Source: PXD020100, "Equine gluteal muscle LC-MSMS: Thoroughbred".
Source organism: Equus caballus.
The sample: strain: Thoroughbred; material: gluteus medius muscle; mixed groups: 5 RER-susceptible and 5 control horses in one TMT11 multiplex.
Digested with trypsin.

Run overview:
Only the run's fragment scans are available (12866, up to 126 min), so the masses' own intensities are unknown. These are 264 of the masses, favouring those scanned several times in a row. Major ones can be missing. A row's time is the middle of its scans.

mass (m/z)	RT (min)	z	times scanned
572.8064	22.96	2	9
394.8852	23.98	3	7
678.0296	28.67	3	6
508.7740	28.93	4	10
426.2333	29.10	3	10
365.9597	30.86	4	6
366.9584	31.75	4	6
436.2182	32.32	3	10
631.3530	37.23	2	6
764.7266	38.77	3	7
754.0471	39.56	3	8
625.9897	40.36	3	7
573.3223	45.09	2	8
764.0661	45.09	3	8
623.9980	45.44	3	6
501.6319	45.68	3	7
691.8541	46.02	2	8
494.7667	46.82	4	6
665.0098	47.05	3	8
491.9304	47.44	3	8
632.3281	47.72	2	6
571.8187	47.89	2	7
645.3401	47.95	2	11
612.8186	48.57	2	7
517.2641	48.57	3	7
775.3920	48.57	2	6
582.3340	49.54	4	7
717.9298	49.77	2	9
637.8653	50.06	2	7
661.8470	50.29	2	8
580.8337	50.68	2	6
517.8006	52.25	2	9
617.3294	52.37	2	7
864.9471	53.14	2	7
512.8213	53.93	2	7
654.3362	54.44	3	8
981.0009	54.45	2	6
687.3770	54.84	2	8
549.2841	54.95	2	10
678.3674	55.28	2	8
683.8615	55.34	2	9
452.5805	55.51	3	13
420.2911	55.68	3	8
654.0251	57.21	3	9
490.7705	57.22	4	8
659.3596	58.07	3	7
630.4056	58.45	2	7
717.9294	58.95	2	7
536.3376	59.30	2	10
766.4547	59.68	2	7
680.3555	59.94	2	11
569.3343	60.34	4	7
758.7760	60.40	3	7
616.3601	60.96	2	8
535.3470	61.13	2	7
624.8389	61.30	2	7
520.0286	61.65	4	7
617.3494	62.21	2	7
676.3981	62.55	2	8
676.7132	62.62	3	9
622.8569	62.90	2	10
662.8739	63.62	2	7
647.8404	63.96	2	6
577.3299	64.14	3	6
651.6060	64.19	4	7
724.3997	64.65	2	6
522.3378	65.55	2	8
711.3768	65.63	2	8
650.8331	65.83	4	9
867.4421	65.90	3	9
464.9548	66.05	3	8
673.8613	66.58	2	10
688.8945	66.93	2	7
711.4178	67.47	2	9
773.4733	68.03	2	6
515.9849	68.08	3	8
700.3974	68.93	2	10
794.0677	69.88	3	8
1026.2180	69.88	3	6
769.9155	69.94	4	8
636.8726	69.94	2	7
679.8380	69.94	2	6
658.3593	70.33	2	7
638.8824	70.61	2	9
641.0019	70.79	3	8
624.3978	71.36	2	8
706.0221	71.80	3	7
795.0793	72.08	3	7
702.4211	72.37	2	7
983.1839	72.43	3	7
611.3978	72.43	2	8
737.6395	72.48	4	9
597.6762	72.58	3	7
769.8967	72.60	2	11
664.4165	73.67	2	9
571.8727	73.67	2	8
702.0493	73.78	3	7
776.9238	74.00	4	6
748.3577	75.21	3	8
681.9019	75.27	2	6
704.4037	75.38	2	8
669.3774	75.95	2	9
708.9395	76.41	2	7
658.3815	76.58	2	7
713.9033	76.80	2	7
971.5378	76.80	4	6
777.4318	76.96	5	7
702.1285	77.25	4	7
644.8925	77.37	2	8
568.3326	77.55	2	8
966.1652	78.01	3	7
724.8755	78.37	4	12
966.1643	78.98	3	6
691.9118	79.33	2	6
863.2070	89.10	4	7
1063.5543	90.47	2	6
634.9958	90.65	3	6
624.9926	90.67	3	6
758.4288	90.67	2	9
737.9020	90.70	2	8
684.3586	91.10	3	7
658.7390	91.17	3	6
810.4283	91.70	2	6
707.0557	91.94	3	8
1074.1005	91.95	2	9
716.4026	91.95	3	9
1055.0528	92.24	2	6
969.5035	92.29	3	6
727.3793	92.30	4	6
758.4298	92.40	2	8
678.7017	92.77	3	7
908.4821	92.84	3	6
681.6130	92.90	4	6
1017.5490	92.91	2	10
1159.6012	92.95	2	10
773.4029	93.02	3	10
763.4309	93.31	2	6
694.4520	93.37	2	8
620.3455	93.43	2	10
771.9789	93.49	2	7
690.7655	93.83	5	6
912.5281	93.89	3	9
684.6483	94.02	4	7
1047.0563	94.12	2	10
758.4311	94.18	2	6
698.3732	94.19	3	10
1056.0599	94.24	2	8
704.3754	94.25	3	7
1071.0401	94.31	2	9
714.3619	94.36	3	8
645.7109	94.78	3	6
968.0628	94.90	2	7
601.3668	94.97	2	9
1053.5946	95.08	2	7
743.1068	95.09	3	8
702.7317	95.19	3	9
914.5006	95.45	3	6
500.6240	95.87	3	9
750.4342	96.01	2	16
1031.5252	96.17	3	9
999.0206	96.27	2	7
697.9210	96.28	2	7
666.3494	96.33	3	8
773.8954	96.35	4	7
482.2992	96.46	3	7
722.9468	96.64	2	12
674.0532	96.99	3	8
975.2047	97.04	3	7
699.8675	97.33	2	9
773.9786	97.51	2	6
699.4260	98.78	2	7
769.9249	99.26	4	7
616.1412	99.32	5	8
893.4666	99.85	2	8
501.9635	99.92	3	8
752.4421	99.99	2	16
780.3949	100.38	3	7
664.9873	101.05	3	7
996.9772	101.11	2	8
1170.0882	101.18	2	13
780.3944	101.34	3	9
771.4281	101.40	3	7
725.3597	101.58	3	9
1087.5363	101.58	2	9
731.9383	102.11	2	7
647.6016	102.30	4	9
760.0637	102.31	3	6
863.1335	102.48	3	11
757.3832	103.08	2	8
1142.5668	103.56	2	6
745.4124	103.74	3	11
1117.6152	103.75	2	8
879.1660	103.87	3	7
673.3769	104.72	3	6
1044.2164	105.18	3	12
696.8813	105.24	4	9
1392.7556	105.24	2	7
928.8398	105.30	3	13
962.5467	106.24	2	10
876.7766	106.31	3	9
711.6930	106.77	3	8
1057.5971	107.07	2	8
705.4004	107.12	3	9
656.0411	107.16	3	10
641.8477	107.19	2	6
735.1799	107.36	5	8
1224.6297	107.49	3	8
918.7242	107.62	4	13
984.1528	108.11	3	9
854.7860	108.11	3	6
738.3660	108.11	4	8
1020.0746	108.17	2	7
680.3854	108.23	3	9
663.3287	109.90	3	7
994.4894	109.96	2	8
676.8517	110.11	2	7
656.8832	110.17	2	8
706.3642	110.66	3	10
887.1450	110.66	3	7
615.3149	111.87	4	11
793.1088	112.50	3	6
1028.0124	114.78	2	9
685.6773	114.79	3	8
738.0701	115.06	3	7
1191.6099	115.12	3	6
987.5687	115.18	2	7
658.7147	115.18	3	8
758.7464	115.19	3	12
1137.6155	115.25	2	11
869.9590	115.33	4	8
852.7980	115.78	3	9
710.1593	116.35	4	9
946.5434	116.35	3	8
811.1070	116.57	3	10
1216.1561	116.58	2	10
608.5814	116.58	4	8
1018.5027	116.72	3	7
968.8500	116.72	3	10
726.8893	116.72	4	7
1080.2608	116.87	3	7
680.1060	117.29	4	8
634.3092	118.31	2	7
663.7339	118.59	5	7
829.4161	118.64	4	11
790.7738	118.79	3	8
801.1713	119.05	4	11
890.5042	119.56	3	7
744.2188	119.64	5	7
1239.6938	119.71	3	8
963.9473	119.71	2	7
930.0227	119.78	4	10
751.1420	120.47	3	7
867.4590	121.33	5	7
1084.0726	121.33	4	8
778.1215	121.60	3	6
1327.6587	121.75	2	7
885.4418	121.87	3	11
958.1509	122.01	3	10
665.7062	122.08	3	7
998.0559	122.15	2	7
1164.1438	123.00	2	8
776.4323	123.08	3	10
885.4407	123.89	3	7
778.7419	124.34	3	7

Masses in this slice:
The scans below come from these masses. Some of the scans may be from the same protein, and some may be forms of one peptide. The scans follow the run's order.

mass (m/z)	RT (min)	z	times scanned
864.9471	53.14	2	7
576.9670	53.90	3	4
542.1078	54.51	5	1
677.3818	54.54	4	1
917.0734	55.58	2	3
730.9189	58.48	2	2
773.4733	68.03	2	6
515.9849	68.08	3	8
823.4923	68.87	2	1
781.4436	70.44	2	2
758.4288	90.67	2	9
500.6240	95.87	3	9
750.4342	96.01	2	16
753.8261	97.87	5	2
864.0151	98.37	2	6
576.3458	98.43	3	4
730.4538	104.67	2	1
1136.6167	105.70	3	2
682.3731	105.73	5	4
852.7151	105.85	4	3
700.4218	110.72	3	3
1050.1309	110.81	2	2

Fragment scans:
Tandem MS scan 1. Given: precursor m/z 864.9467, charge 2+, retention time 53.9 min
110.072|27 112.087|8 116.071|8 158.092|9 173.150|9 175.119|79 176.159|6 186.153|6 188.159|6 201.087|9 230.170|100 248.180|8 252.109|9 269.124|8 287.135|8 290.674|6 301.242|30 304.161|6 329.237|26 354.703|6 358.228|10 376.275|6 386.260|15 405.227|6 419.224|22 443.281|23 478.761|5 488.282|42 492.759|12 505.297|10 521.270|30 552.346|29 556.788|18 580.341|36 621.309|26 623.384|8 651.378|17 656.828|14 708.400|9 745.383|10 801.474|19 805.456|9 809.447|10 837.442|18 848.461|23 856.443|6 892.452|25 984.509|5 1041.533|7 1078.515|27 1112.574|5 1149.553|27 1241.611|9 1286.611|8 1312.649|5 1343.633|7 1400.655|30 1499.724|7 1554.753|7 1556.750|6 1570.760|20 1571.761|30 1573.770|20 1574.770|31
Leading candidate: [+229.1629]-VGGHAGEFGAEALER
Certainty: 0.99
Lower-ranked matches: none
Annotated peaks: y1+ 175.119, y2+ 304.161, y4+ 488.282, y7+ 745.383, y8+ 892.452, y10+ 1078.515, y11+ 1149.553, y12+ 1286.611, y13+ 1343.633, y14+ 1400.655, b1+ 329.237, b2+ 386.260, b3+ 443.281, b4+ 580.341, b5+ 651.378, b6+ 708.400, b7+ 837.442, b7++ 419.224, b8+ 984.509, b8++ 492.759, b9+ 1041.533, b9++ 521.270, b10+ 1112.574, b10++ 556.788, b11+ 1241.611, b11++ 621.309, b12+ 1312.649, b12++ 656.828, y1-NH3+ 158.092, y2-NH3+ 287.135, a1+ 301.242, a4+ 552.346, a5+ 623.384, a7+ 809.447, internal AE 201.087, internal GGH 252.109, immonium H 110.072, immonium R-NH3 112.087, cleaved tag 230.170

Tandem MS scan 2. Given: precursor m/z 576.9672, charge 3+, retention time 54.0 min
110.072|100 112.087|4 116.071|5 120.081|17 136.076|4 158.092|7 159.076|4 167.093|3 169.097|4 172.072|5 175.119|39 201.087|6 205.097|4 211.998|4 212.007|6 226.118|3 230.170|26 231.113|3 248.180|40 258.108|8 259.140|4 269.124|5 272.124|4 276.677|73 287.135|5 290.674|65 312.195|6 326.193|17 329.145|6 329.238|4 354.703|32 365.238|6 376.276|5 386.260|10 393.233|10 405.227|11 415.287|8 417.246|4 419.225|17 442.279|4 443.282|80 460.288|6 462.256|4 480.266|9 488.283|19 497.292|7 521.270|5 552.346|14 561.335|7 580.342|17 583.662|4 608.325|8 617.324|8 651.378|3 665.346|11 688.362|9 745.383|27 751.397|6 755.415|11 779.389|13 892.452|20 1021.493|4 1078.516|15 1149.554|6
Same neutral mass as scan 1, in a different charge state and at about the same time. Shared peaks include scan 1's b7++, b9++, y1+, y4+, y7+, y8+, y10+ and y11+.
Leading candidate: [+229.1629]-VGGHAGEFGAEALER
Certainty: 0.99
Lower-ranked matches: none
Annotated peaks: y1+ 175.119, y3+ 417.246, y4+ 488.283, y5+ 617.324, y6+ 688.362, y7+ 745.383, y8+ 892.452, y9+ 1021.493, y10+ 1078.516, y11+ 1149.554, b1+ 329.238, b2+ 386.260, b3+ 443.282, b4+ 580.342, b4++ 290.674, b5+ 651.378, b5++ 326.193, b6++ 354.703, b7++ 419.225, b9++ 521.270, y1-NH3+ 158.092, y2-NH3+ 287.135, a3+ 415.287, a4+ 552.346, internal AE 201.087, internal FG 205.097, internal AGE 258.108, internal AEA 272.124, internal GAEA 329.145, immonium H 110.072, immonium R-NH3 112.087, immonium F 120.081, cleaved tag 230.170

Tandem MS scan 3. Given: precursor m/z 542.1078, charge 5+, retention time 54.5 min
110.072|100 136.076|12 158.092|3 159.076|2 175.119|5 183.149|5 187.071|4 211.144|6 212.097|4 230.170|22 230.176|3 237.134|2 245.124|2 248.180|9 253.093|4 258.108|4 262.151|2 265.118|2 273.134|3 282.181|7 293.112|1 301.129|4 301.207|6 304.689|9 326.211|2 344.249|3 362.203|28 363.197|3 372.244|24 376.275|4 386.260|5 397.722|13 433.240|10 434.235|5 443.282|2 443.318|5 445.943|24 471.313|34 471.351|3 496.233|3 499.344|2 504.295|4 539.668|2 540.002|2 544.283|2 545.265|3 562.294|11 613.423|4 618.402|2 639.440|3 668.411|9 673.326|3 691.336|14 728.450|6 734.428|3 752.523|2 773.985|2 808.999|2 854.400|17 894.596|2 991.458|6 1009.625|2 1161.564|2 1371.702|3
Leading candidate: [+229.1629]-AAVHDAALK[+229.1629]PLAVHYEQATSR
Certainty: 0.99
Lower-ranked matches: none
Annotated peaks: y1+ 175.119, y2+ 262.151, y3+ 363.197, y4+ 434.235, y5+ 562.294, y6+ 691.336, y7+ 854.400, y8+ 991.458, y8++ 496.233, y10+ 1161.564, y12+ 1371.702, b1+ 301.207, b2+ 372.244, b3+ 471.313, b4++ 304.689, b5++ 362.203, b6++ 397.722, b7++ 433.240, b9++ 668.411, b9+++ 445.943, b12++ 808.999, b12+++ 539.668, y1-NH3+ 158.092, y2-NH3+ 245.124, y5-H2O+ 544.283, y5-NH3+ 545.265, y5-NH3++ 273.134, y6-H2O+ 673.326, a2+ 344.249, a3+ 443.318, internal DA-CO 159.076, internal PL-CO 183.149, internal DA 187.071, internal PL 211.144, internal VH 237.134, internal HD 253.093, internal EQ 258.108, internal YE-CO 265.118, internal PLA 282.181, internal YE 293.112, internal HY 301.129, internal LK[+229.1629] 471.351, internal AALK[+229.1629] 613.423, internal ALK[+229.1629]P 639.440, immonium H 110.072, immonium Y 136.076, cleaved tag 230.170, b12+++ isotope 540.002

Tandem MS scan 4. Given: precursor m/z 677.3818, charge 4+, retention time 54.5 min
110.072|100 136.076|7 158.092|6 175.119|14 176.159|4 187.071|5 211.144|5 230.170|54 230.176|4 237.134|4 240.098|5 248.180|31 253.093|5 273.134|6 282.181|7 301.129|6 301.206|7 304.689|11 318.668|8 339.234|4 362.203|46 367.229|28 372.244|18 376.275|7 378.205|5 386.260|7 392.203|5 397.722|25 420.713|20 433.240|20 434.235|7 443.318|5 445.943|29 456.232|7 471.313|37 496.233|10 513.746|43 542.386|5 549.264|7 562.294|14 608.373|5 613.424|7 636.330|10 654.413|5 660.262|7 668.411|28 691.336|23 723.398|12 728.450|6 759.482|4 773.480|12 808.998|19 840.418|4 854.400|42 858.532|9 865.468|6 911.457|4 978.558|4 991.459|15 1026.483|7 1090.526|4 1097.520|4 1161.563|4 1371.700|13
Same neutral mass as scan 3, in a different charge state and at about the same time. Recurring here: that scan's y4+, y5+, y6+, y7+, y8+, y8++, y10+ and y12+.
Leading candidate: [+229.1629]-AAVHDAALK[+229.1629]PLAVHYEQATSR
Certainty: 0.99
Lower-ranked matches: none
Annotated peaks: y1+ 175.119, y4+ 434.235, y5+ 562.294, y6+ 691.336, y7+ 854.400, y8+ 991.459, y8++ 496.233, y9+ 1090.526, y10+ 1161.563, y12+ 1371.700, b1+ 301.206, b2+ 372.244, b3+ 471.313, b4+ 608.373, b4++ 304.689, b5+ 723.398, b5++ 362.203, b6++ 397.722, b7+ 865.468, b7++ 433.240, b8+ 978.558, b9++ 668.411, b9+++ 445.943, b11++ 773.480, b12++ 808.998, b13++ 858.532, y1-NH3+ 158.092, y5-NH3++ 273.134, a3+ 443.318, internal DA 187.071, internal PL 211.144, internal VH 237.134, internal HD 253.093, internal PLA 282.181, internal HY 301.129, internal ALK[+229.1629] 542.386, internal AALK[+229.1629] 613.424, immonium H 110.072, immonium Y 136.076, cleaved tag 230.170

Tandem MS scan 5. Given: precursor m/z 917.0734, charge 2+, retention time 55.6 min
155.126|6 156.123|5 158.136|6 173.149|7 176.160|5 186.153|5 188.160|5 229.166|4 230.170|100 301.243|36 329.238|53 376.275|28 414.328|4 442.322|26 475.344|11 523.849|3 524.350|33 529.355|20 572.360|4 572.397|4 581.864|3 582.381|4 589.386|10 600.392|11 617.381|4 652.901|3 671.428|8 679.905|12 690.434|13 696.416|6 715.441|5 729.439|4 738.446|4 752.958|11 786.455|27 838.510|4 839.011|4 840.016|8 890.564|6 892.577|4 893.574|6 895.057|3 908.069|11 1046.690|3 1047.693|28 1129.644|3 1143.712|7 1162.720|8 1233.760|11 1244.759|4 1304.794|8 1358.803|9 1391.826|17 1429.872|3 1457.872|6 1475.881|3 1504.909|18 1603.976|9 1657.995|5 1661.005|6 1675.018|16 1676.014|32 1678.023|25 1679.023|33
Leading candidate: [+229.1629]-VLSAADK[+229.1629]TNVK[+229.1629]
Certainty: 0.99
Lower-ranked matches: none
Annotated peaks: y1+ 376.275, y2+ 475.344, y3+ 589.386, y4+ 690.434, y5+ 1047.693, y5++ 524.350, y6+ 1162.720, y6++ 581.864, y7+ 1233.760, y7++ 617.381, y8+ 1304.794, y8++ 652.901, y9+ 1391.826, y9++ 696.416, y10+ 1504.909, y10++ 752.958, b1+ 329.238, b2+ 442.322, b3+ 529.355, b4+ 600.392, b5+ 671.428, b6+ 786.455, b7+ 1143.712, b7++ 572.360, b8+ 1244.759, b9+ 1358.803, b9++ 679.905, b10+ 1457.872, b10++ 729.439, b4-H2O+ 582.381, a1+ 301.243, a2+ 414.328, a4+ 572.397, a10+ 1429.872, p-H2O++ 908.069, cleaved tag 230.170

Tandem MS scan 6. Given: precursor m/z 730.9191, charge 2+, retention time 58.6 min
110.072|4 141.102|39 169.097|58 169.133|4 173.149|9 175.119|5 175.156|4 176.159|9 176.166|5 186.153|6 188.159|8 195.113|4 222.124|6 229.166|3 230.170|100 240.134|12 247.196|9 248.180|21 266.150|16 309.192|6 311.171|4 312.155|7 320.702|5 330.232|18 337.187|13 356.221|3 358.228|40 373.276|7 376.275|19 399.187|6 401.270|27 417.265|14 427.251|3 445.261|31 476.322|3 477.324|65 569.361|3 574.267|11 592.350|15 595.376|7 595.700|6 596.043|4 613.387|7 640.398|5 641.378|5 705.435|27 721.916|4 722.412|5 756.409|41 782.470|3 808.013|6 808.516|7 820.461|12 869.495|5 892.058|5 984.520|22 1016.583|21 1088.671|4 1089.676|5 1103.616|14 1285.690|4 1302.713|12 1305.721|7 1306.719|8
Leading candidate: [+229.1629]-QSPVDIDTK[+229.1629]
Certainty: 0.99
Lower-ranked matches: none
Annotated peaks: y1+ 376.275, y2+ 477.324, y3+ 592.350, y4+ 705.435, y5+ 820.461, y7+ 1016.583, y8+ 1103.616, b1+ 358.228, b2+ 445.261, b4+ 641.378, b5+ 756.409, b6+ 869.495, b7+ 984.520, b2-H2O+ 427.251, a1+ 330.232, a2+ 417.265, a4+ 613.387, p-H2O++ 721.916, p-NH3++ 722.412, internal PVD 312.155, internal SPVD 399.187, cleaved tag 230.170

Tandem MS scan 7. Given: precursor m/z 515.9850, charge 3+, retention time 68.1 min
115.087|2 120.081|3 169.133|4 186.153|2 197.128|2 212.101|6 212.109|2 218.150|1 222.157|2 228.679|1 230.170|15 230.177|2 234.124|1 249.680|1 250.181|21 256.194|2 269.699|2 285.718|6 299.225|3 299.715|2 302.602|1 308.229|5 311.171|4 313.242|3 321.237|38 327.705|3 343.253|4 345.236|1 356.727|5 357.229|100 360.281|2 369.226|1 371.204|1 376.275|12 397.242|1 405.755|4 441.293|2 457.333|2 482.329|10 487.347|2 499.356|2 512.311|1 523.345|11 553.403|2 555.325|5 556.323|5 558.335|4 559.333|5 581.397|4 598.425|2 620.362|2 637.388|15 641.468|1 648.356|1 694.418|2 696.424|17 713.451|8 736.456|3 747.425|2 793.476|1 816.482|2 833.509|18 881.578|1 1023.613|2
Leading candidate: [+229.1629]-LRVDPVNFK[+229.1629]
Certainty: 0.99
Lower-ranked matches: none
Annotated peaks: y1+ 376.275, y2+ 523.345, y3+ 637.388, y4+ 736.456, y5+ 833.509, b1+ 343.253, b2+ 499.356, b2++ 250.181, b3+ 598.425, b3++ 299.715, b4+ 713.451, b4++ 357.229, b5++ 405.755, b7+ 1023.613, b7++ 512.311, y3-NH3+ 620.362, y5-NH3+ 816.482, b2-NH3+ 482.329, b3-NH3+ 581.397, b4-NH3+ 696.424, b5-NH3+ 793.476, b5-NH3++ 397.242, internal PV-CO 169.133, internal PV 197.128, internal PVN 311.171, internal RVD 371.204, immonium F 120.081, cleaved tag 230.170

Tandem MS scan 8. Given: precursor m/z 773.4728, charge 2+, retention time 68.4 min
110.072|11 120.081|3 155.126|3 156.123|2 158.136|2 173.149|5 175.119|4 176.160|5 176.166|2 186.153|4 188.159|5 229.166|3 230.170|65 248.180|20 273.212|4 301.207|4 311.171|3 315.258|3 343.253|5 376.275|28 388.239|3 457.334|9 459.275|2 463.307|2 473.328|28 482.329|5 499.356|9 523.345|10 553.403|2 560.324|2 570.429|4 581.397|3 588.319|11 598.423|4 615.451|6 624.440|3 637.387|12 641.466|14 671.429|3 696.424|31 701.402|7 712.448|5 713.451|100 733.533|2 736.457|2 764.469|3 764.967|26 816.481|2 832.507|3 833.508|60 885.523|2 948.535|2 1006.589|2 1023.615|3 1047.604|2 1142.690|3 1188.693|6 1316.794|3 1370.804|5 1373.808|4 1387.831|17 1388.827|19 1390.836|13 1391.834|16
Same neutral mass as scan 7, at another charge and at about the same time. Recurring here: that scan's b3+, b4+, b7+, y1+, y2+, y3+, y4+ and y5+.
Leading candidate: [+229.1629]-LRVDPVNFK[+229.1629]
Certainty: 0.99
Lower-ranked matches: none
Annotated peaks: y1+ 376.275, y2+ 523.345, y3+ 637.387, y4+ 736.457, y5+ 833.508, y6+ 948.535, y7+ 1047.604, b1+ 343.253, b2+ 499.356, b3+ 598.423, b4+ 713.451, b7+ 1023.615, y5-NH3+ 816.481, b2-NH3+ 482.329, b3-NH3+ 581.397, b4-NH3+ 696.424, b7-NH3+ 1006.589, a1+ 315.258, a3+ 570.429, p-H2O++ 764.469, p-NH3++ 764.967, internal PVN 311.171, immonium F 120.081, cleaved tag 230.170

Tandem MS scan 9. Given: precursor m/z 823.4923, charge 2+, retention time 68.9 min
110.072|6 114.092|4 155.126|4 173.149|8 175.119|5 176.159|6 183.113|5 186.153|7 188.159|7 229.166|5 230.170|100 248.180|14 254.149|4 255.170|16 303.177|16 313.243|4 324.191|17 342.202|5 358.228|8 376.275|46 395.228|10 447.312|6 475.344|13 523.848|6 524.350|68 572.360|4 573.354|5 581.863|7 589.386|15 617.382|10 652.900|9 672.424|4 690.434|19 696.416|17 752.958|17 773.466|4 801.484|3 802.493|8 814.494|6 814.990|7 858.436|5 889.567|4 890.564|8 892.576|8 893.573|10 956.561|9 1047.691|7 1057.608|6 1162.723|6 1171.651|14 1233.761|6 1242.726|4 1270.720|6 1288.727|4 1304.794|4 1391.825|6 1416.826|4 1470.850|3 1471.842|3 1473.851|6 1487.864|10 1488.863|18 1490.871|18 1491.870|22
Compared with scan 5, the neutral mass is about 187.16 Da lighter. Shared peaks include that scan's y6++, y7+, y7++, y8+, y8++, y9+, y9++ and y10++. Shifted by that mass: scan 5's b3+ to 342.202, b7+ to 956.561, b8+ to 1057.608, b9+ to 1171.651, b10+ to 1270.720.
Leading candidate: [+42.0106]-VLSAADK[+229.1629]TNVK[+229.1629]
Certainty: 0.99
Lower-ranked matches: none
Annotated peaks: y1+ 376.275, y2+ 475.344, y3+ 589.386, y4+ 690.434, y5+ 1047.691, y5++ 524.350, y6+ 1162.723, y6++ 581.863, y7+ 1233.761, y7++ 617.382, y8+ 1304.794, y8++ 652.900, y9+ 1391.825, y9++ 696.416, y10++ 752.958, b2+ 255.170, b3+ 342.202, b7+ 956.561, b8+ 1057.608, b9+ 1171.651, b10+ 1270.720, y3-NH3+ 572.360, y4-H2O+ 672.424, y6-NH3++ 573.354, b3-H2O+ 324.191, b4-H2O+ 395.228, a1+ 114.092, a10+ 1242.726, p-H2O++ 814.494, p-NH3++ 814.990, cleaved tag 230.170

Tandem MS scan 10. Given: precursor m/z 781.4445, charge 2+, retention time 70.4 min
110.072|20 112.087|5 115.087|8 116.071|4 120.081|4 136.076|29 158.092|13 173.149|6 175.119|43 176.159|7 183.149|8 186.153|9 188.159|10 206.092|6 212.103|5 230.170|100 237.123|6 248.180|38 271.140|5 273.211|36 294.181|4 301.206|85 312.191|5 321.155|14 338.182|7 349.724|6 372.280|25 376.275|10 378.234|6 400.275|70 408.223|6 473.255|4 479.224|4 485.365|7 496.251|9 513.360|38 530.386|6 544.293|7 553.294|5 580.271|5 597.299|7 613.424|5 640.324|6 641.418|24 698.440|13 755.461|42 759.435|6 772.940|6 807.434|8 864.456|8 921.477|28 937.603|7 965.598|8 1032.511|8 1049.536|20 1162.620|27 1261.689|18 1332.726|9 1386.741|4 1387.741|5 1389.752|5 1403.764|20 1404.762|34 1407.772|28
Leading candidate: [+229.1629]-AVLQGGPLTGTYR
Certainty: 0.99
Lower-ranked matches: none
Annotated peaks: y1+ 175.119, y2+ 338.182, y4+ 496.251, y5+ 597.299, y7+ 807.434, y8+ 864.456, y9+ 921.477, y10+ 1049.536, y11+ 1162.620, y12+ 1261.689, b1+ 301.206, b2+ 400.275, b3+ 513.360, b4+ 641.418, b5+ 698.440, b6+ 755.461, b8+ 965.598, y1-NH3+ 158.092, y2-NH3+ 321.155, y4-NH3+ 479.224, y5-NH3+ 580.271, y10-NH3+ 1032.511, a1+ 273.211, a2+ 372.280, a3+ 485.365, a4+ 613.424, a8+ 937.603, p-NH3++ 772.940, internal GGP 212.103, internal PLT-H2O 294.181, internal PLT 312.191, immonium R-NH3 112.087, immonium Y 136.076, cleaved tag 230.170

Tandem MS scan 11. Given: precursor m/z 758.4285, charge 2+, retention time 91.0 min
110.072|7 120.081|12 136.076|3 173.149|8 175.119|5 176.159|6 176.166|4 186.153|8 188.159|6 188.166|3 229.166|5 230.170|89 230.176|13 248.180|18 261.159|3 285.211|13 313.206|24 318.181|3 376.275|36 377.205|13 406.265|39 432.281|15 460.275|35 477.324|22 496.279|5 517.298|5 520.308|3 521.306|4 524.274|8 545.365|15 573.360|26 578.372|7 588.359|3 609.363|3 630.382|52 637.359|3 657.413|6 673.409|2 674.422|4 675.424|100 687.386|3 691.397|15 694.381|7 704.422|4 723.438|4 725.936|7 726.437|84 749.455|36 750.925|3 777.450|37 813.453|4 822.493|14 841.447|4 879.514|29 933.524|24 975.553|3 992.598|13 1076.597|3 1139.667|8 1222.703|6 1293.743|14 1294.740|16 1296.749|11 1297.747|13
Leading candidate: [+229.1629]-M[+15.9949]FLGFPTTK[+229.1629]
Certainty: 0.99
Lower-ranked matches: none
Annotated peaks: y1+ 376.275, y2+ 477.324, y3+ 578.372, y4+ 675.424, y5+ 822.493, y6+ 879.514, y7+ 992.598, y8+ 1139.667, b1+ 377.205, b2+ 524.274, b3+ 637.359, b4+ 694.381, b5+ 841.447, y4-H2O+ 657.413, b2-CH4SO+ 460.275, b3-CH4SO+ 573.360, b4-CH4SO+ 630.382, b5-CH4SO+ 777.450, b7-CH4SO+ 975.553, b8-CH4SO+ 1076.597, a2+ 496.279, a3+ 609.363, a5+ 813.453, p-CH4SO++ 726.437, internal FLG 318.181, immonium F 120.081, cleaved tag 230.170

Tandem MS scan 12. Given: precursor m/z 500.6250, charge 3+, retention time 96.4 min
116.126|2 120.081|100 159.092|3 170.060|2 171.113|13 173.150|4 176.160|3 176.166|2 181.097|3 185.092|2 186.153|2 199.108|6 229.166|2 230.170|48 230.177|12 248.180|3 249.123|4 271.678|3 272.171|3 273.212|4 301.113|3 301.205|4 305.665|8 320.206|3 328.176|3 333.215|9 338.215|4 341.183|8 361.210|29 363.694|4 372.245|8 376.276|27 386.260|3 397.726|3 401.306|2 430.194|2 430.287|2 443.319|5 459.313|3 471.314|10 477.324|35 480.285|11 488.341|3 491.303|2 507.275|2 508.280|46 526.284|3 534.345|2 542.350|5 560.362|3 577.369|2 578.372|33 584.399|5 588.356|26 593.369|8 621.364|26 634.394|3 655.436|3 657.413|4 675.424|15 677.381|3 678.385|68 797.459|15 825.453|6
Compared with scan 11, this peptide measures about 15.99 Da lighter. Recurring here: scan 11's y1+, y2+, y3+ and y4+. Moved by the same mass: scan 11's b1+ to 361.210, b2+ to 508.280, b3+ to 621.364, b4+ to 678.385, b5+ to 825.453.
Leading candidate: [+229.1629]-MFLGFPTTK[+229.1629]
Certainty: 0.99
Lower-ranked matches: none
Annotated peaks: y1+ 376.276, y2+ 477.324, y3+ 578.372, y4+ 675.424, y4++ 338.215, b1+ 361.210, b2+ 508.280, b3+ 621.364, b4+ 678.385, b5+ 825.453, y2-H2O+ 459.313, y3-H2O+ 560.362, y4-H2O+ 657.413, a1+ 333.215, a2+ 480.285, a3+ 593.369, a5+ 797.459, internal LG 171.113, internal PT-H2O 181.097, internal PT 199.108, immonium F 120.081, cleaved tag 230.170

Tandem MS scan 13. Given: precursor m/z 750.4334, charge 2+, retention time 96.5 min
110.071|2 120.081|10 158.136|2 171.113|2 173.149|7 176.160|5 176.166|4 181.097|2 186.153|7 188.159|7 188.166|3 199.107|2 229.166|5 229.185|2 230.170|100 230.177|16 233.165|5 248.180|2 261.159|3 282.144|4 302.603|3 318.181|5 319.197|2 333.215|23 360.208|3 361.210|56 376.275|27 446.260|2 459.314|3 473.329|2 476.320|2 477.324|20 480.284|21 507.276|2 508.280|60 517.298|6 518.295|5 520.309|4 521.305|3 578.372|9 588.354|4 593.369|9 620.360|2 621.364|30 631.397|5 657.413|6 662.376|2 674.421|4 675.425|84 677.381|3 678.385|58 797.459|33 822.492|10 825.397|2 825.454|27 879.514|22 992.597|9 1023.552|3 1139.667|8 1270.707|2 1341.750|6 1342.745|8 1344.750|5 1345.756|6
The same neutral mass as scan 12, at another charge and at about the same time. Recurring here: that scan's b2+, b3+, b4+, b5+, y1+, y2+, y3+ and y4+.
Leading candidate: [+229.1629]-MFLGFPTTK[+229.1629]
Certainty: 0.99
Lower-ranked matches: none
Annotated peaks: y1+ 376.275, y2+ 477.324, y3+ 578.372, y4+ 675.425, y5+ 822.492, y6+ 879.514, y7+ 992.597, y8+ 1139.667, b1+ 361.210, b2+ 508.280, b3+ 621.364, b4+ 678.385, b5+ 825.454, b7+ 1023.552, y2-H2O+ 459.314, y4-H2O+ 657.413, a1+ 333.215, a2+ 480.284, a3+ 593.369, a5+ 797.459, internal LG 171.113, internal PT-H2O 181.097, internal PT 199.107, internal FL-CO 233.165, internal FL 261.159, internal FLG 318.181, immonium F 120.081, cleaved tag 230.170

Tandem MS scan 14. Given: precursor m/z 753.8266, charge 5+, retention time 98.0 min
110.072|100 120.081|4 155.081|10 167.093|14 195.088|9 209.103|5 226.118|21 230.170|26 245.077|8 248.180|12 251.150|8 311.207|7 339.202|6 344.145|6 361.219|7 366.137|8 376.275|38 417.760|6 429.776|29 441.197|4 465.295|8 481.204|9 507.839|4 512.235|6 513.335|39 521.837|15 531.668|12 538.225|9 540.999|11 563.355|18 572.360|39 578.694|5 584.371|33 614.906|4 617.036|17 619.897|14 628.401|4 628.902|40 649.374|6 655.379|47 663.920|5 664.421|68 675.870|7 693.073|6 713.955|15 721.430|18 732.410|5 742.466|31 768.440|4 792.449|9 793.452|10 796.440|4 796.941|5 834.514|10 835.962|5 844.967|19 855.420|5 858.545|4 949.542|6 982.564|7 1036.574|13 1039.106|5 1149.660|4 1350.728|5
Leading candidate: [+229.1629]-K[+229.1629]VGDALTLAVGHLDDLPGALSNLSDLHAHK[+229.1629]
Certainty: 0.99
Lower-ranked matches: none
Annotated peaks: y1+ 376.275, y2+ 513.335, y3+ 584.371, y4+ 721.430, y4++ 361.219, y5+ 834.514, y5++ 417.760, y6+ 949.542, y7+ 1036.574, y8+ 1149.660, y10+ 1350.728, y10++ 675.870, y11++ 732.410, y13++ 796.440, y14++ 844.967, b4+ 858.545, b4++ 429.776, b5++ 465.295, b6++ 521.837, b7++ 572.360, b8++ 628.902, b9++ 664.421, b10++ 713.955, b11++ 742.466, b12+++ 540.999, b13+++ 578.694, b14+++ 617.036, b15++ 982.564, b15+++ 655.379, b16++ 1039.106, b16+++ 693.073, y14-H2O++ 835.962, b7-H2O++ 563.355, b8-H2O++ 619.897, internal PG 155.081, internal GH-CO 167.093, internal GH 195.088, internal HA 209.103, internal PGA 226.118, internal HL 251.150, internal LPGA 339.202, internal LDD 344.145, internal DDLP 441.197, internal HLDD 481.204, immonium H 110.072, cleaved tag 230.170, y13++ isotope 796.941

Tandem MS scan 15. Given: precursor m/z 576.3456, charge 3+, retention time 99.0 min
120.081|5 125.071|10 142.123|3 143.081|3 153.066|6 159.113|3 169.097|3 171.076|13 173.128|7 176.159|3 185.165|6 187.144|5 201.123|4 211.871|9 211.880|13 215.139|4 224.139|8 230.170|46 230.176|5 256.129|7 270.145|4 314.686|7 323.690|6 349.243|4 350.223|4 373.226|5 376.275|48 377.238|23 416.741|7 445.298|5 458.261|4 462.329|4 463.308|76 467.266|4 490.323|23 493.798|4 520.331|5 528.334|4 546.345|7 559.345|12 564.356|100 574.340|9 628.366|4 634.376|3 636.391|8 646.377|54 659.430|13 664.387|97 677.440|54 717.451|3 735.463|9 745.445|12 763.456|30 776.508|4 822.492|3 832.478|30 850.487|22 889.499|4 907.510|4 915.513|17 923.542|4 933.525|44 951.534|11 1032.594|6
Leading candidate: [+229.1629]-FLSSVSTVLTSK[+229.1629]
Certainty: 0.99
Lower-ranked matches: none
Annotated peaks: y1+ 376.275, y2+ 463.308, y3+ 564.356, y4+ 677.440, y5+ 776.508, b1+ 377.238, b2+ 490.323, b4+ 664.387, b5+ 763.456, b6+ 850.487, b7+ 951.534, y2-H2O+ 445.298, y3-H2O+ 546.345, y4-H2O+ 659.430, b3-H2O+ 559.345, b4-H2O+ 646.377, b5-H2O+ 745.445, b6-H2O+ 832.478, b7-H2O+ 933.525, b8-H2O+ 1032.594, a1+ 349.243, a2+ 462.329, a4+ 636.391, a5+ 735.463, a6+ 822.492, a7+ 923.542, internal LS-CO 173.128, internal LT-CO 187.144, internal LS 201.123, internal LT 215.139, immonium F 120.081, cleaved tag 230.170

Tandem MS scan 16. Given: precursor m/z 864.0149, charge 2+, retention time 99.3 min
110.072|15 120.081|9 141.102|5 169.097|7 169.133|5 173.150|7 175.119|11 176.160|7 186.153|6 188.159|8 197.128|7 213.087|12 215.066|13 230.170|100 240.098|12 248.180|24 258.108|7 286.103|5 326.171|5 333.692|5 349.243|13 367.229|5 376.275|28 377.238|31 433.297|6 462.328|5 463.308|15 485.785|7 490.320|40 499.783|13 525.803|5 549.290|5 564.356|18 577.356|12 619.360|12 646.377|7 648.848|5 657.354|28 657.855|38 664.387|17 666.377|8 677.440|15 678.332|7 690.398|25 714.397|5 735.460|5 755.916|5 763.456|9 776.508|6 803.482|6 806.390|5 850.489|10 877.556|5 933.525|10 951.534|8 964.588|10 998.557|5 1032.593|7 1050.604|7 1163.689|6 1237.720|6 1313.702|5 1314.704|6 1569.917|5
Same neutral mass as scan 15, in a different charge state and at about the same time. Shared peaks include scan 15's b5+, b6+, b7+, y1+, y2+, y3+, y4+ and y5+.
Leading candidate: [+229.1629]-FLSSVSTVLTSK[+229.1629]
Certainty: 0.99
Lower-ranked matches: none
Annotated peaks: y1+ 376.275, y2+ 463.308, y3+ 564.356, y4+ 677.440, y5+ 776.508, y6+ 877.556, y7+ 964.588, y10+ 1237.720, y10++ 619.360, b1+ 377.238, b2+ 490.320, b3+ 577.356, b4+ 664.387, b5+ 763.456, b6+ 850.489, b7+ 951.534, b8+ 1050.604, b9+ 1163.689, b4-H2O+ 646.377, b7-H2O+ 933.525, b8-H2O+ 1032.593, a1+ 349.243, a2+ 462.328, a5+ 735.460, immonium F 120.081, cleaved tag 230.170

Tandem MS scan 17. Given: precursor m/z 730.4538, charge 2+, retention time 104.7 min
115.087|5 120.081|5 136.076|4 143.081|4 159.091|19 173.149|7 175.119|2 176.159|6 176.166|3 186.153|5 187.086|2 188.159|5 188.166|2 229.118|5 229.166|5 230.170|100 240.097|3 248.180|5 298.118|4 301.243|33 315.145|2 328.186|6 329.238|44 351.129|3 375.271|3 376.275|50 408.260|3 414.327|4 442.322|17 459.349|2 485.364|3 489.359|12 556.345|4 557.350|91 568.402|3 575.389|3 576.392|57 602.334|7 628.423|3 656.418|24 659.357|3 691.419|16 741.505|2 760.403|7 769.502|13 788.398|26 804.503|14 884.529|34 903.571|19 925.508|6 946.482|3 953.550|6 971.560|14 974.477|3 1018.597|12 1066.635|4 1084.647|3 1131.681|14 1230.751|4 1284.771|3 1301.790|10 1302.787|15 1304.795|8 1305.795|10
Leading candidate: [+229.1629]-VLDVLDSIK[+229.1629]
Certainty: 0.99
Lower-ranked matches: none
Annotated peaks: y1+ 376.275, y2+ 489.359, y3+ 576.392, y4+ 691.419, y5+ 804.503, y6+ 903.571, y7+ 1018.597, y8+ 1131.681, b1+ 329.238, b2+ 442.322, b3+ 557.350, b4+ 656.418, b5+ 769.502, b6+ 884.529, b7+ 971.560, b8+ 1084.647, b7-H2O+ 953.550, b8-H2O+ 1066.635, a1+ 301.243, a2+ 414.327, a4+ 628.423, a5+ 741.505, internal LD 229.118, internal LDV 328.186, cleaved tag 230.170

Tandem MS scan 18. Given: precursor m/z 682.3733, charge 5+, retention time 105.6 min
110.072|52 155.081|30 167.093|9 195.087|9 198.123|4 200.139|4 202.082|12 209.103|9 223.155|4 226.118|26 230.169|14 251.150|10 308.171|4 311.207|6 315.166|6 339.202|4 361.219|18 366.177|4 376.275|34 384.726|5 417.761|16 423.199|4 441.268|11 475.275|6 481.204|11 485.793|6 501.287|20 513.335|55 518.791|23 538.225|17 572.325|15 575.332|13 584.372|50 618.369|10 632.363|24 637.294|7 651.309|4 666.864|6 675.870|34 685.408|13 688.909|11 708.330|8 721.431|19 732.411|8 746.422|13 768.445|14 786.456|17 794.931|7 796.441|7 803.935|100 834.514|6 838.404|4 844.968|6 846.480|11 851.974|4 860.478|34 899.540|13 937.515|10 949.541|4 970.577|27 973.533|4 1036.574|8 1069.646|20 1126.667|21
Relative to scan 14, the neutral mass is about 357.27 Da lighter. Shared peaks include that scan's y5+, y5++, y6+, y7+, y10++, y11++, y13++ and y14++. Moved by the same mass, divided by the ion's charge: scan 14's b4+ to 501.287 (b3+ here), b15++ to 803.935 (b14++ here), b16++ to 860.478 (b15++ here).
Leading candidate: [+229.1629]-VGDALTLAVGHLDDLPGALSNLSDLHAHK[+229.1629]
Certainty: 0.99
Lower-ranked matches: none
Annotated peaks: y1+ 376.275, y2+ 513.335, y3+ 584.372, y4+ 721.431, y4++ 361.219, y5+ 834.514, y5++ 417.761, y6+ 949.541, y6++ 475.275, y7+ 1036.574, y7++ 518.791, y8++ 575.332, y10++ 675.870, y11++ 732.411, y13++ 796.441, y14++ 844.968, b3+ 501.287, b4+ 572.325, b5+ 685.408, b6+ 786.456, b7+ 899.540, b8+ 970.577, b9+ 1069.646, b10+ 1126.667, b11++ 632.363, b12++ 688.909, b13++ 746.422, b14++ 803.935, b15++ 860.478, b17++ 937.515, y10-H2O++ 666.864, b6-H2O+ 768.445, b14-H2O++ 794.931, internal PG 155.081, internal GH-CO 167.093, internal GH 195.087, internal SN 202.082, internal HA 209.103, internal HL-CO 223.155, internal PGA 226.118, internal HL 251.150, internal GHL 308.171, internal LSN 315.166, internal LPGA 339.202, internal HLD 366.177, internal GHLD 423.199, internal HLDD 481.204, immonium H 110.072, cleaved tag 230.169

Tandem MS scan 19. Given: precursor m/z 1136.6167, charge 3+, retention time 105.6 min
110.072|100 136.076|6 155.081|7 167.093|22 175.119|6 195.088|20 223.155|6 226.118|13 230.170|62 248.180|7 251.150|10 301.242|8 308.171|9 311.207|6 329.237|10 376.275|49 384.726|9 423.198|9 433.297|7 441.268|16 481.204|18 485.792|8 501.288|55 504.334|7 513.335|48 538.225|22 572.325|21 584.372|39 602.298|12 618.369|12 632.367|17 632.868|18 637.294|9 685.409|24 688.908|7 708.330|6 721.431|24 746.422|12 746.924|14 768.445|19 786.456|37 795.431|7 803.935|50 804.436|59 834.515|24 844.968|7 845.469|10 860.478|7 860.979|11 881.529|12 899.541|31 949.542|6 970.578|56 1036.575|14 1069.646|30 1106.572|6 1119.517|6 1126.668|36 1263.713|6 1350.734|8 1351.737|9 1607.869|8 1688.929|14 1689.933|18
Same neutral mass as scan 18, at another charge and at about the same time. Recurring here: that scan's y1+, y2+, y3+, y4+, y5+, y6+, y7+ and y14++.
Leading candidate: [+229.1629]-VGDALTLAVGHLDDLPGALSNLSDLHAHK[+229.1629]
Certainty: 0.99
Lower-ranked matches: none
Annotated peaks: y1+ 376.275, y2+ 513.335, y3+ 584.372, y4+ 721.431, y5+ 834.515, y6+ 949.542, y7+ 1036.575, y10+ 1350.734, y14+ 1688.929, y14++ 844.968, b1+ 329.237, b3+ 501.288, b4+ 572.325, b5+ 685.409, b6+ 786.456, b7+ 899.541, b8+ 970.578, b9+ 1069.646, b10+ 1126.668, b11++ 632.367, b12++ 688.908, b13++ 746.422, b14++ 803.935, b15++ 860.478, b6-H2O+ 768.445, b7-H2O+ 881.529, a1+ 301.242, internal PG 155.081, internal GH-CO 167.093, internal GH 195.088, internal HL-CO 223.155, internal PGA 226.118, internal HL 251.150, internal GHL 308.171, internal GHLD 423.198, internal HLDD 481.204, immonium H 110.072, cleaved tag 230.170, b11++ isotope 632.868, b13++ isotope 746.924, b14++ isotope 804.436, y14++ isotope 845.469, b15++ isotope 860.979, y10+ isotope 1351.737, y14+ isotope 1689.933

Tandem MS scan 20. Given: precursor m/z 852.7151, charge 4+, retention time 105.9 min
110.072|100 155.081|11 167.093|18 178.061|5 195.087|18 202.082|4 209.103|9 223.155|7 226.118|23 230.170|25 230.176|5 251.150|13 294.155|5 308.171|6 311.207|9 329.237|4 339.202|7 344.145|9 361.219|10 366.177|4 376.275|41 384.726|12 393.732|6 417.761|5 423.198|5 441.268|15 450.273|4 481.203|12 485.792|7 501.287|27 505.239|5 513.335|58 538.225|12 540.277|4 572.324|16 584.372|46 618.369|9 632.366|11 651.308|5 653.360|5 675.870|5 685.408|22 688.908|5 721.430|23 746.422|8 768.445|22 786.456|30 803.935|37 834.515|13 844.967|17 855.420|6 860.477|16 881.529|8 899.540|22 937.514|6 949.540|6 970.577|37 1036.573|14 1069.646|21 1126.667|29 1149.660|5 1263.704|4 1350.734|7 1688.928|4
The same neutral mass as scan 18, at another charge and at about the same time. Shared peaks include scan 18's y4+, y4++, y5+, y5++, y6+, y7+, y10++ and y14++.
Leading candidate: [+229.1629]-VGDALTLAVGHLDDLPGALSNLSDLHAHK[+229.1629]
Certainty: 0.99
Lower-ranked matches: none
Annotated peaks: y1+ 376.275, y2+ 513.335, y3+ 584.372, y4+ 721.430, y4++ 361.219, y5+ 834.515, y5++ 417.761, y6+ 949.540, y7+ 1036.573, y8+ 1149.660, y10+ 1350.734, y10++ 675.870, y14+ 1688.928, y14++ 844.967, b1+ 329.237, b3+ 501.287, b4+ 572.324, b5+ 685.408, b6+ 786.456, b7+ 899.540, b8+ 970.577, b9+ 1069.646, b10+ 1126.667, b11++ 632.366, b12++ 688.908, b13++ 746.422, b14++ 803.935, b15++ 860.477, b17++ 937.514, b6-H2O+ 768.445, b7-H2O+ 881.529, internal PG 155.081, internal GH-CO 167.093, internal GH 195.087, internal SN 202.082, internal HA 209.103, internal HL-CO 223.155, internal PGA 226.118, internal HL 251.150, internal VGH 294.155, internal GHL 308.171, internal LPGA 339.202, internal LDD 344.145, internal HLD 366.177, internal GHLD 423.198, internal HLDD 481.203, internal PGALSN 540.277, immonium H 110.072, cleaved tag 230.170

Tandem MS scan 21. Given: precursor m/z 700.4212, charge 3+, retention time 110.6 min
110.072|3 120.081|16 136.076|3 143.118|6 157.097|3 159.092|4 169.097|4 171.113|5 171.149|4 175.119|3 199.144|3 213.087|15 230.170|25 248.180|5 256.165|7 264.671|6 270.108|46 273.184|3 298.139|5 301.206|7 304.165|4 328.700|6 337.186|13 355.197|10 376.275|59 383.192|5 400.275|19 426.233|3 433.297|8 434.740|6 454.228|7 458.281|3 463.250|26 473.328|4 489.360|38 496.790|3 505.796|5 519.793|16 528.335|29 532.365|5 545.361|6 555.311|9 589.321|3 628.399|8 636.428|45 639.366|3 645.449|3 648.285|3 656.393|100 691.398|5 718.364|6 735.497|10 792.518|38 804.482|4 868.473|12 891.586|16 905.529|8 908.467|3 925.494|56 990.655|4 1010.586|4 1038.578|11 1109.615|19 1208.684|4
Leading candidate: [+229.1629]-AVQQPDGLAVVGVFLK[+229.1629]
Certainty: 0.99
Lower-ranked matches: none
Annotated peaks: y1+ 376.275, y2+ 489.360, y3+ 636.428, y4+ 735.497, y5+ 792.518, y6+ 891.586, y7+ 990.655, b1+ 301.206, b2+ 400.275, b3+ 528.335, b4+ 656.393, b6+ 868.473, b7+ 925.494, b8+ 1038.578, b9+ 1109.615, b10+ 1208.684, b4-NH3+ 639.366, b7-NH3+ 908.467, a4+ 628.399, a8+ 1010.586, internal GL-CO 143.118, internal VG 157.097, internal GL 171.113, internal VV-CO 171.149, internal VV 199.144, internal PD 213.087, internal VVG 256.165, internal PDG 270.108, internal GVF 304.165, internal PDGL 383.192, internal PDGLA 454.228, immonium F 120.081, cleaved tag 230.170

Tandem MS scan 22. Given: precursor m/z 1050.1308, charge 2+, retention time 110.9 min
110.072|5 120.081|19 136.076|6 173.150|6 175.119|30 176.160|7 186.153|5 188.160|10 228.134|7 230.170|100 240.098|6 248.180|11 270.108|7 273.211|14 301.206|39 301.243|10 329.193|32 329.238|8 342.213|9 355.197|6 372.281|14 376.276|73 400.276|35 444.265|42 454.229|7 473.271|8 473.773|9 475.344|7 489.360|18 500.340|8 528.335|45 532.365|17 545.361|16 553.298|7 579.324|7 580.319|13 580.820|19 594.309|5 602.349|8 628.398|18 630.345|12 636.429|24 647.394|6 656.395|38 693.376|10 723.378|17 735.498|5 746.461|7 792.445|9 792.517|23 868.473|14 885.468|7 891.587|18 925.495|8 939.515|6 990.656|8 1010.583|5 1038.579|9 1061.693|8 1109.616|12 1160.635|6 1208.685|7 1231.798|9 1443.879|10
Same neutral mass as scan 21, at another charge and at about the same time. Shared peaks include that scan's b10+, y1+, y2+, y3+, y4+, y5+, y6+ and y7+.
Leading candidate: [+229.1629]-AVQQPDGLAVVGVFLK[+229.1629]
Certainty: 0.99
Lower-ranked matches: none
Annotated peaks: y1+ 376.276, y2+ 489.360, y3+ 636.429, y4+ 735.498, y5+ 792.517, y6+ 891.587, y7+ 990.656, y8+ 1061.693, y10+ 1231.798, y12+ 1443.879, b1+ 301.206, b2+ 400.276, b3+ 528.335, b4+ 656.395, b6+ 868.473, b7+ 925.495, b8+ 1038.579, b9+ 1109.616, b10+ 1208.685, a1+ 273.211, a2+ 372.281, a3+ 500.340, a4+ 628.398, a8+ 1010.583, internal VQ 228.134, internal PDG 270.108, internal PDGLA 454.229, internal PDGLAV 553.298, immonium F 120.081, cleaved tag 230.170

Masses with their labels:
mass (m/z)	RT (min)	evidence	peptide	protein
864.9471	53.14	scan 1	[+229.1629]-VGGHAGEFGAEALER	a variant or close relative of HBA
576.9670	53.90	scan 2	[+229.1629]-VGGHAGEFGAEALER	a variant or close relative of HBA
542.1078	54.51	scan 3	[+229.1629]-AAVHDAALK[+229.1629]PLAVHYEQATSR	CA2
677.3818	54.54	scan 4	[+229.1629]-AAVHDAALK[+229.1629]PLAVHYEQATSR	CA2
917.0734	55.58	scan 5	[+229.1629]-VLSAADK[+229.1629]TNVK[+229.1629]	HBA (or a close relative)
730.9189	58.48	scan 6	[+229.1629]-QSPVDIDTK[+229.1629]	CA2
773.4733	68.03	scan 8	[+229.1629]-LRVDPVNFK[+229.1629]	HBA (or a close relative)
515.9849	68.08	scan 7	[+229.1629]-LRVDPVNFK[+229.1629]	HBA (or a close relative)
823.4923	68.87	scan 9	[+42.0106]-VLSAADK[+229.1629]TNVK[+229.1629]	HBA (or a close relative)
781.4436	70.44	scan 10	[+229.1629]-AVLQGGPLTGTYR	CA2
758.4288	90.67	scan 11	[+229.1629]-M[+15.9949]FLGFPTTK[+229.1629]	HBA (or a close relative)
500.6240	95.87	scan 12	[+229.1629]-MFLGFPTTK[+229.1629]	HBA (or a close relative)
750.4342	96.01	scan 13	[+229.1629]-MFLGFPTTK[+229.1629]	HBA (or a close relative)
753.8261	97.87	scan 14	[+229.1629]-K[+229.1629]VGDALTLAVGHLDDLPGALSNLSDLHAHK[+229.1629]	HBA (or a close relative)
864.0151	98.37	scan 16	[+229.1629]-FLSSVSTVLTSK[+229.1629]	HBA (or a close relative)
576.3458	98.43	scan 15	[+229.1629]-FLSSVSTVLTSK[+229.1629]	HBA (or a close relative)
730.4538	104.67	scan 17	[+229.1629]-VLDVLDSIK[+229.1629]	CA2
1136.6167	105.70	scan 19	[+229.1629]-VGDALTLAVGHLDDLPGALSNLSDLHAHK[+229.1629]	HBA (or a close relative)
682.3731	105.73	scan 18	[+229.1629]-VGDALTLAVGHLDDLPGALSNLSDLHAHK[+229.1629]	HBA (or a close relative)
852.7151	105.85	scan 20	[+229.1629]-VGDALTLAVGHLDDLPGALSNLSDLHAHK[+229.1629]	HBA (or a close relative)
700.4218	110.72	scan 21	[+229.1629]-AVQQPDGLAVVGVFLK[+229.1629]	CA2
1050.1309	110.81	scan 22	[+229.1629]-AVQQPDGLAVVGVFLK[+229.1629]	CA2

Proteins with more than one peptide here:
- Scans 1, 2, 5, 7, 8, 9, 11, 12, 13, 14, 15, 16, 18, 19 and 20: 7 peptides of Hemoglobin subunit alpha (HBA, P01958) or of its close relatives.
- Scans 3, 4, 6, 10, 17, 21 and 22: 5 peptides of Carbonic anhydrase (CA2, F6YS25). These scans cover residues 117-146, 166-178, 222-237 and 248-256 of its 349 residues.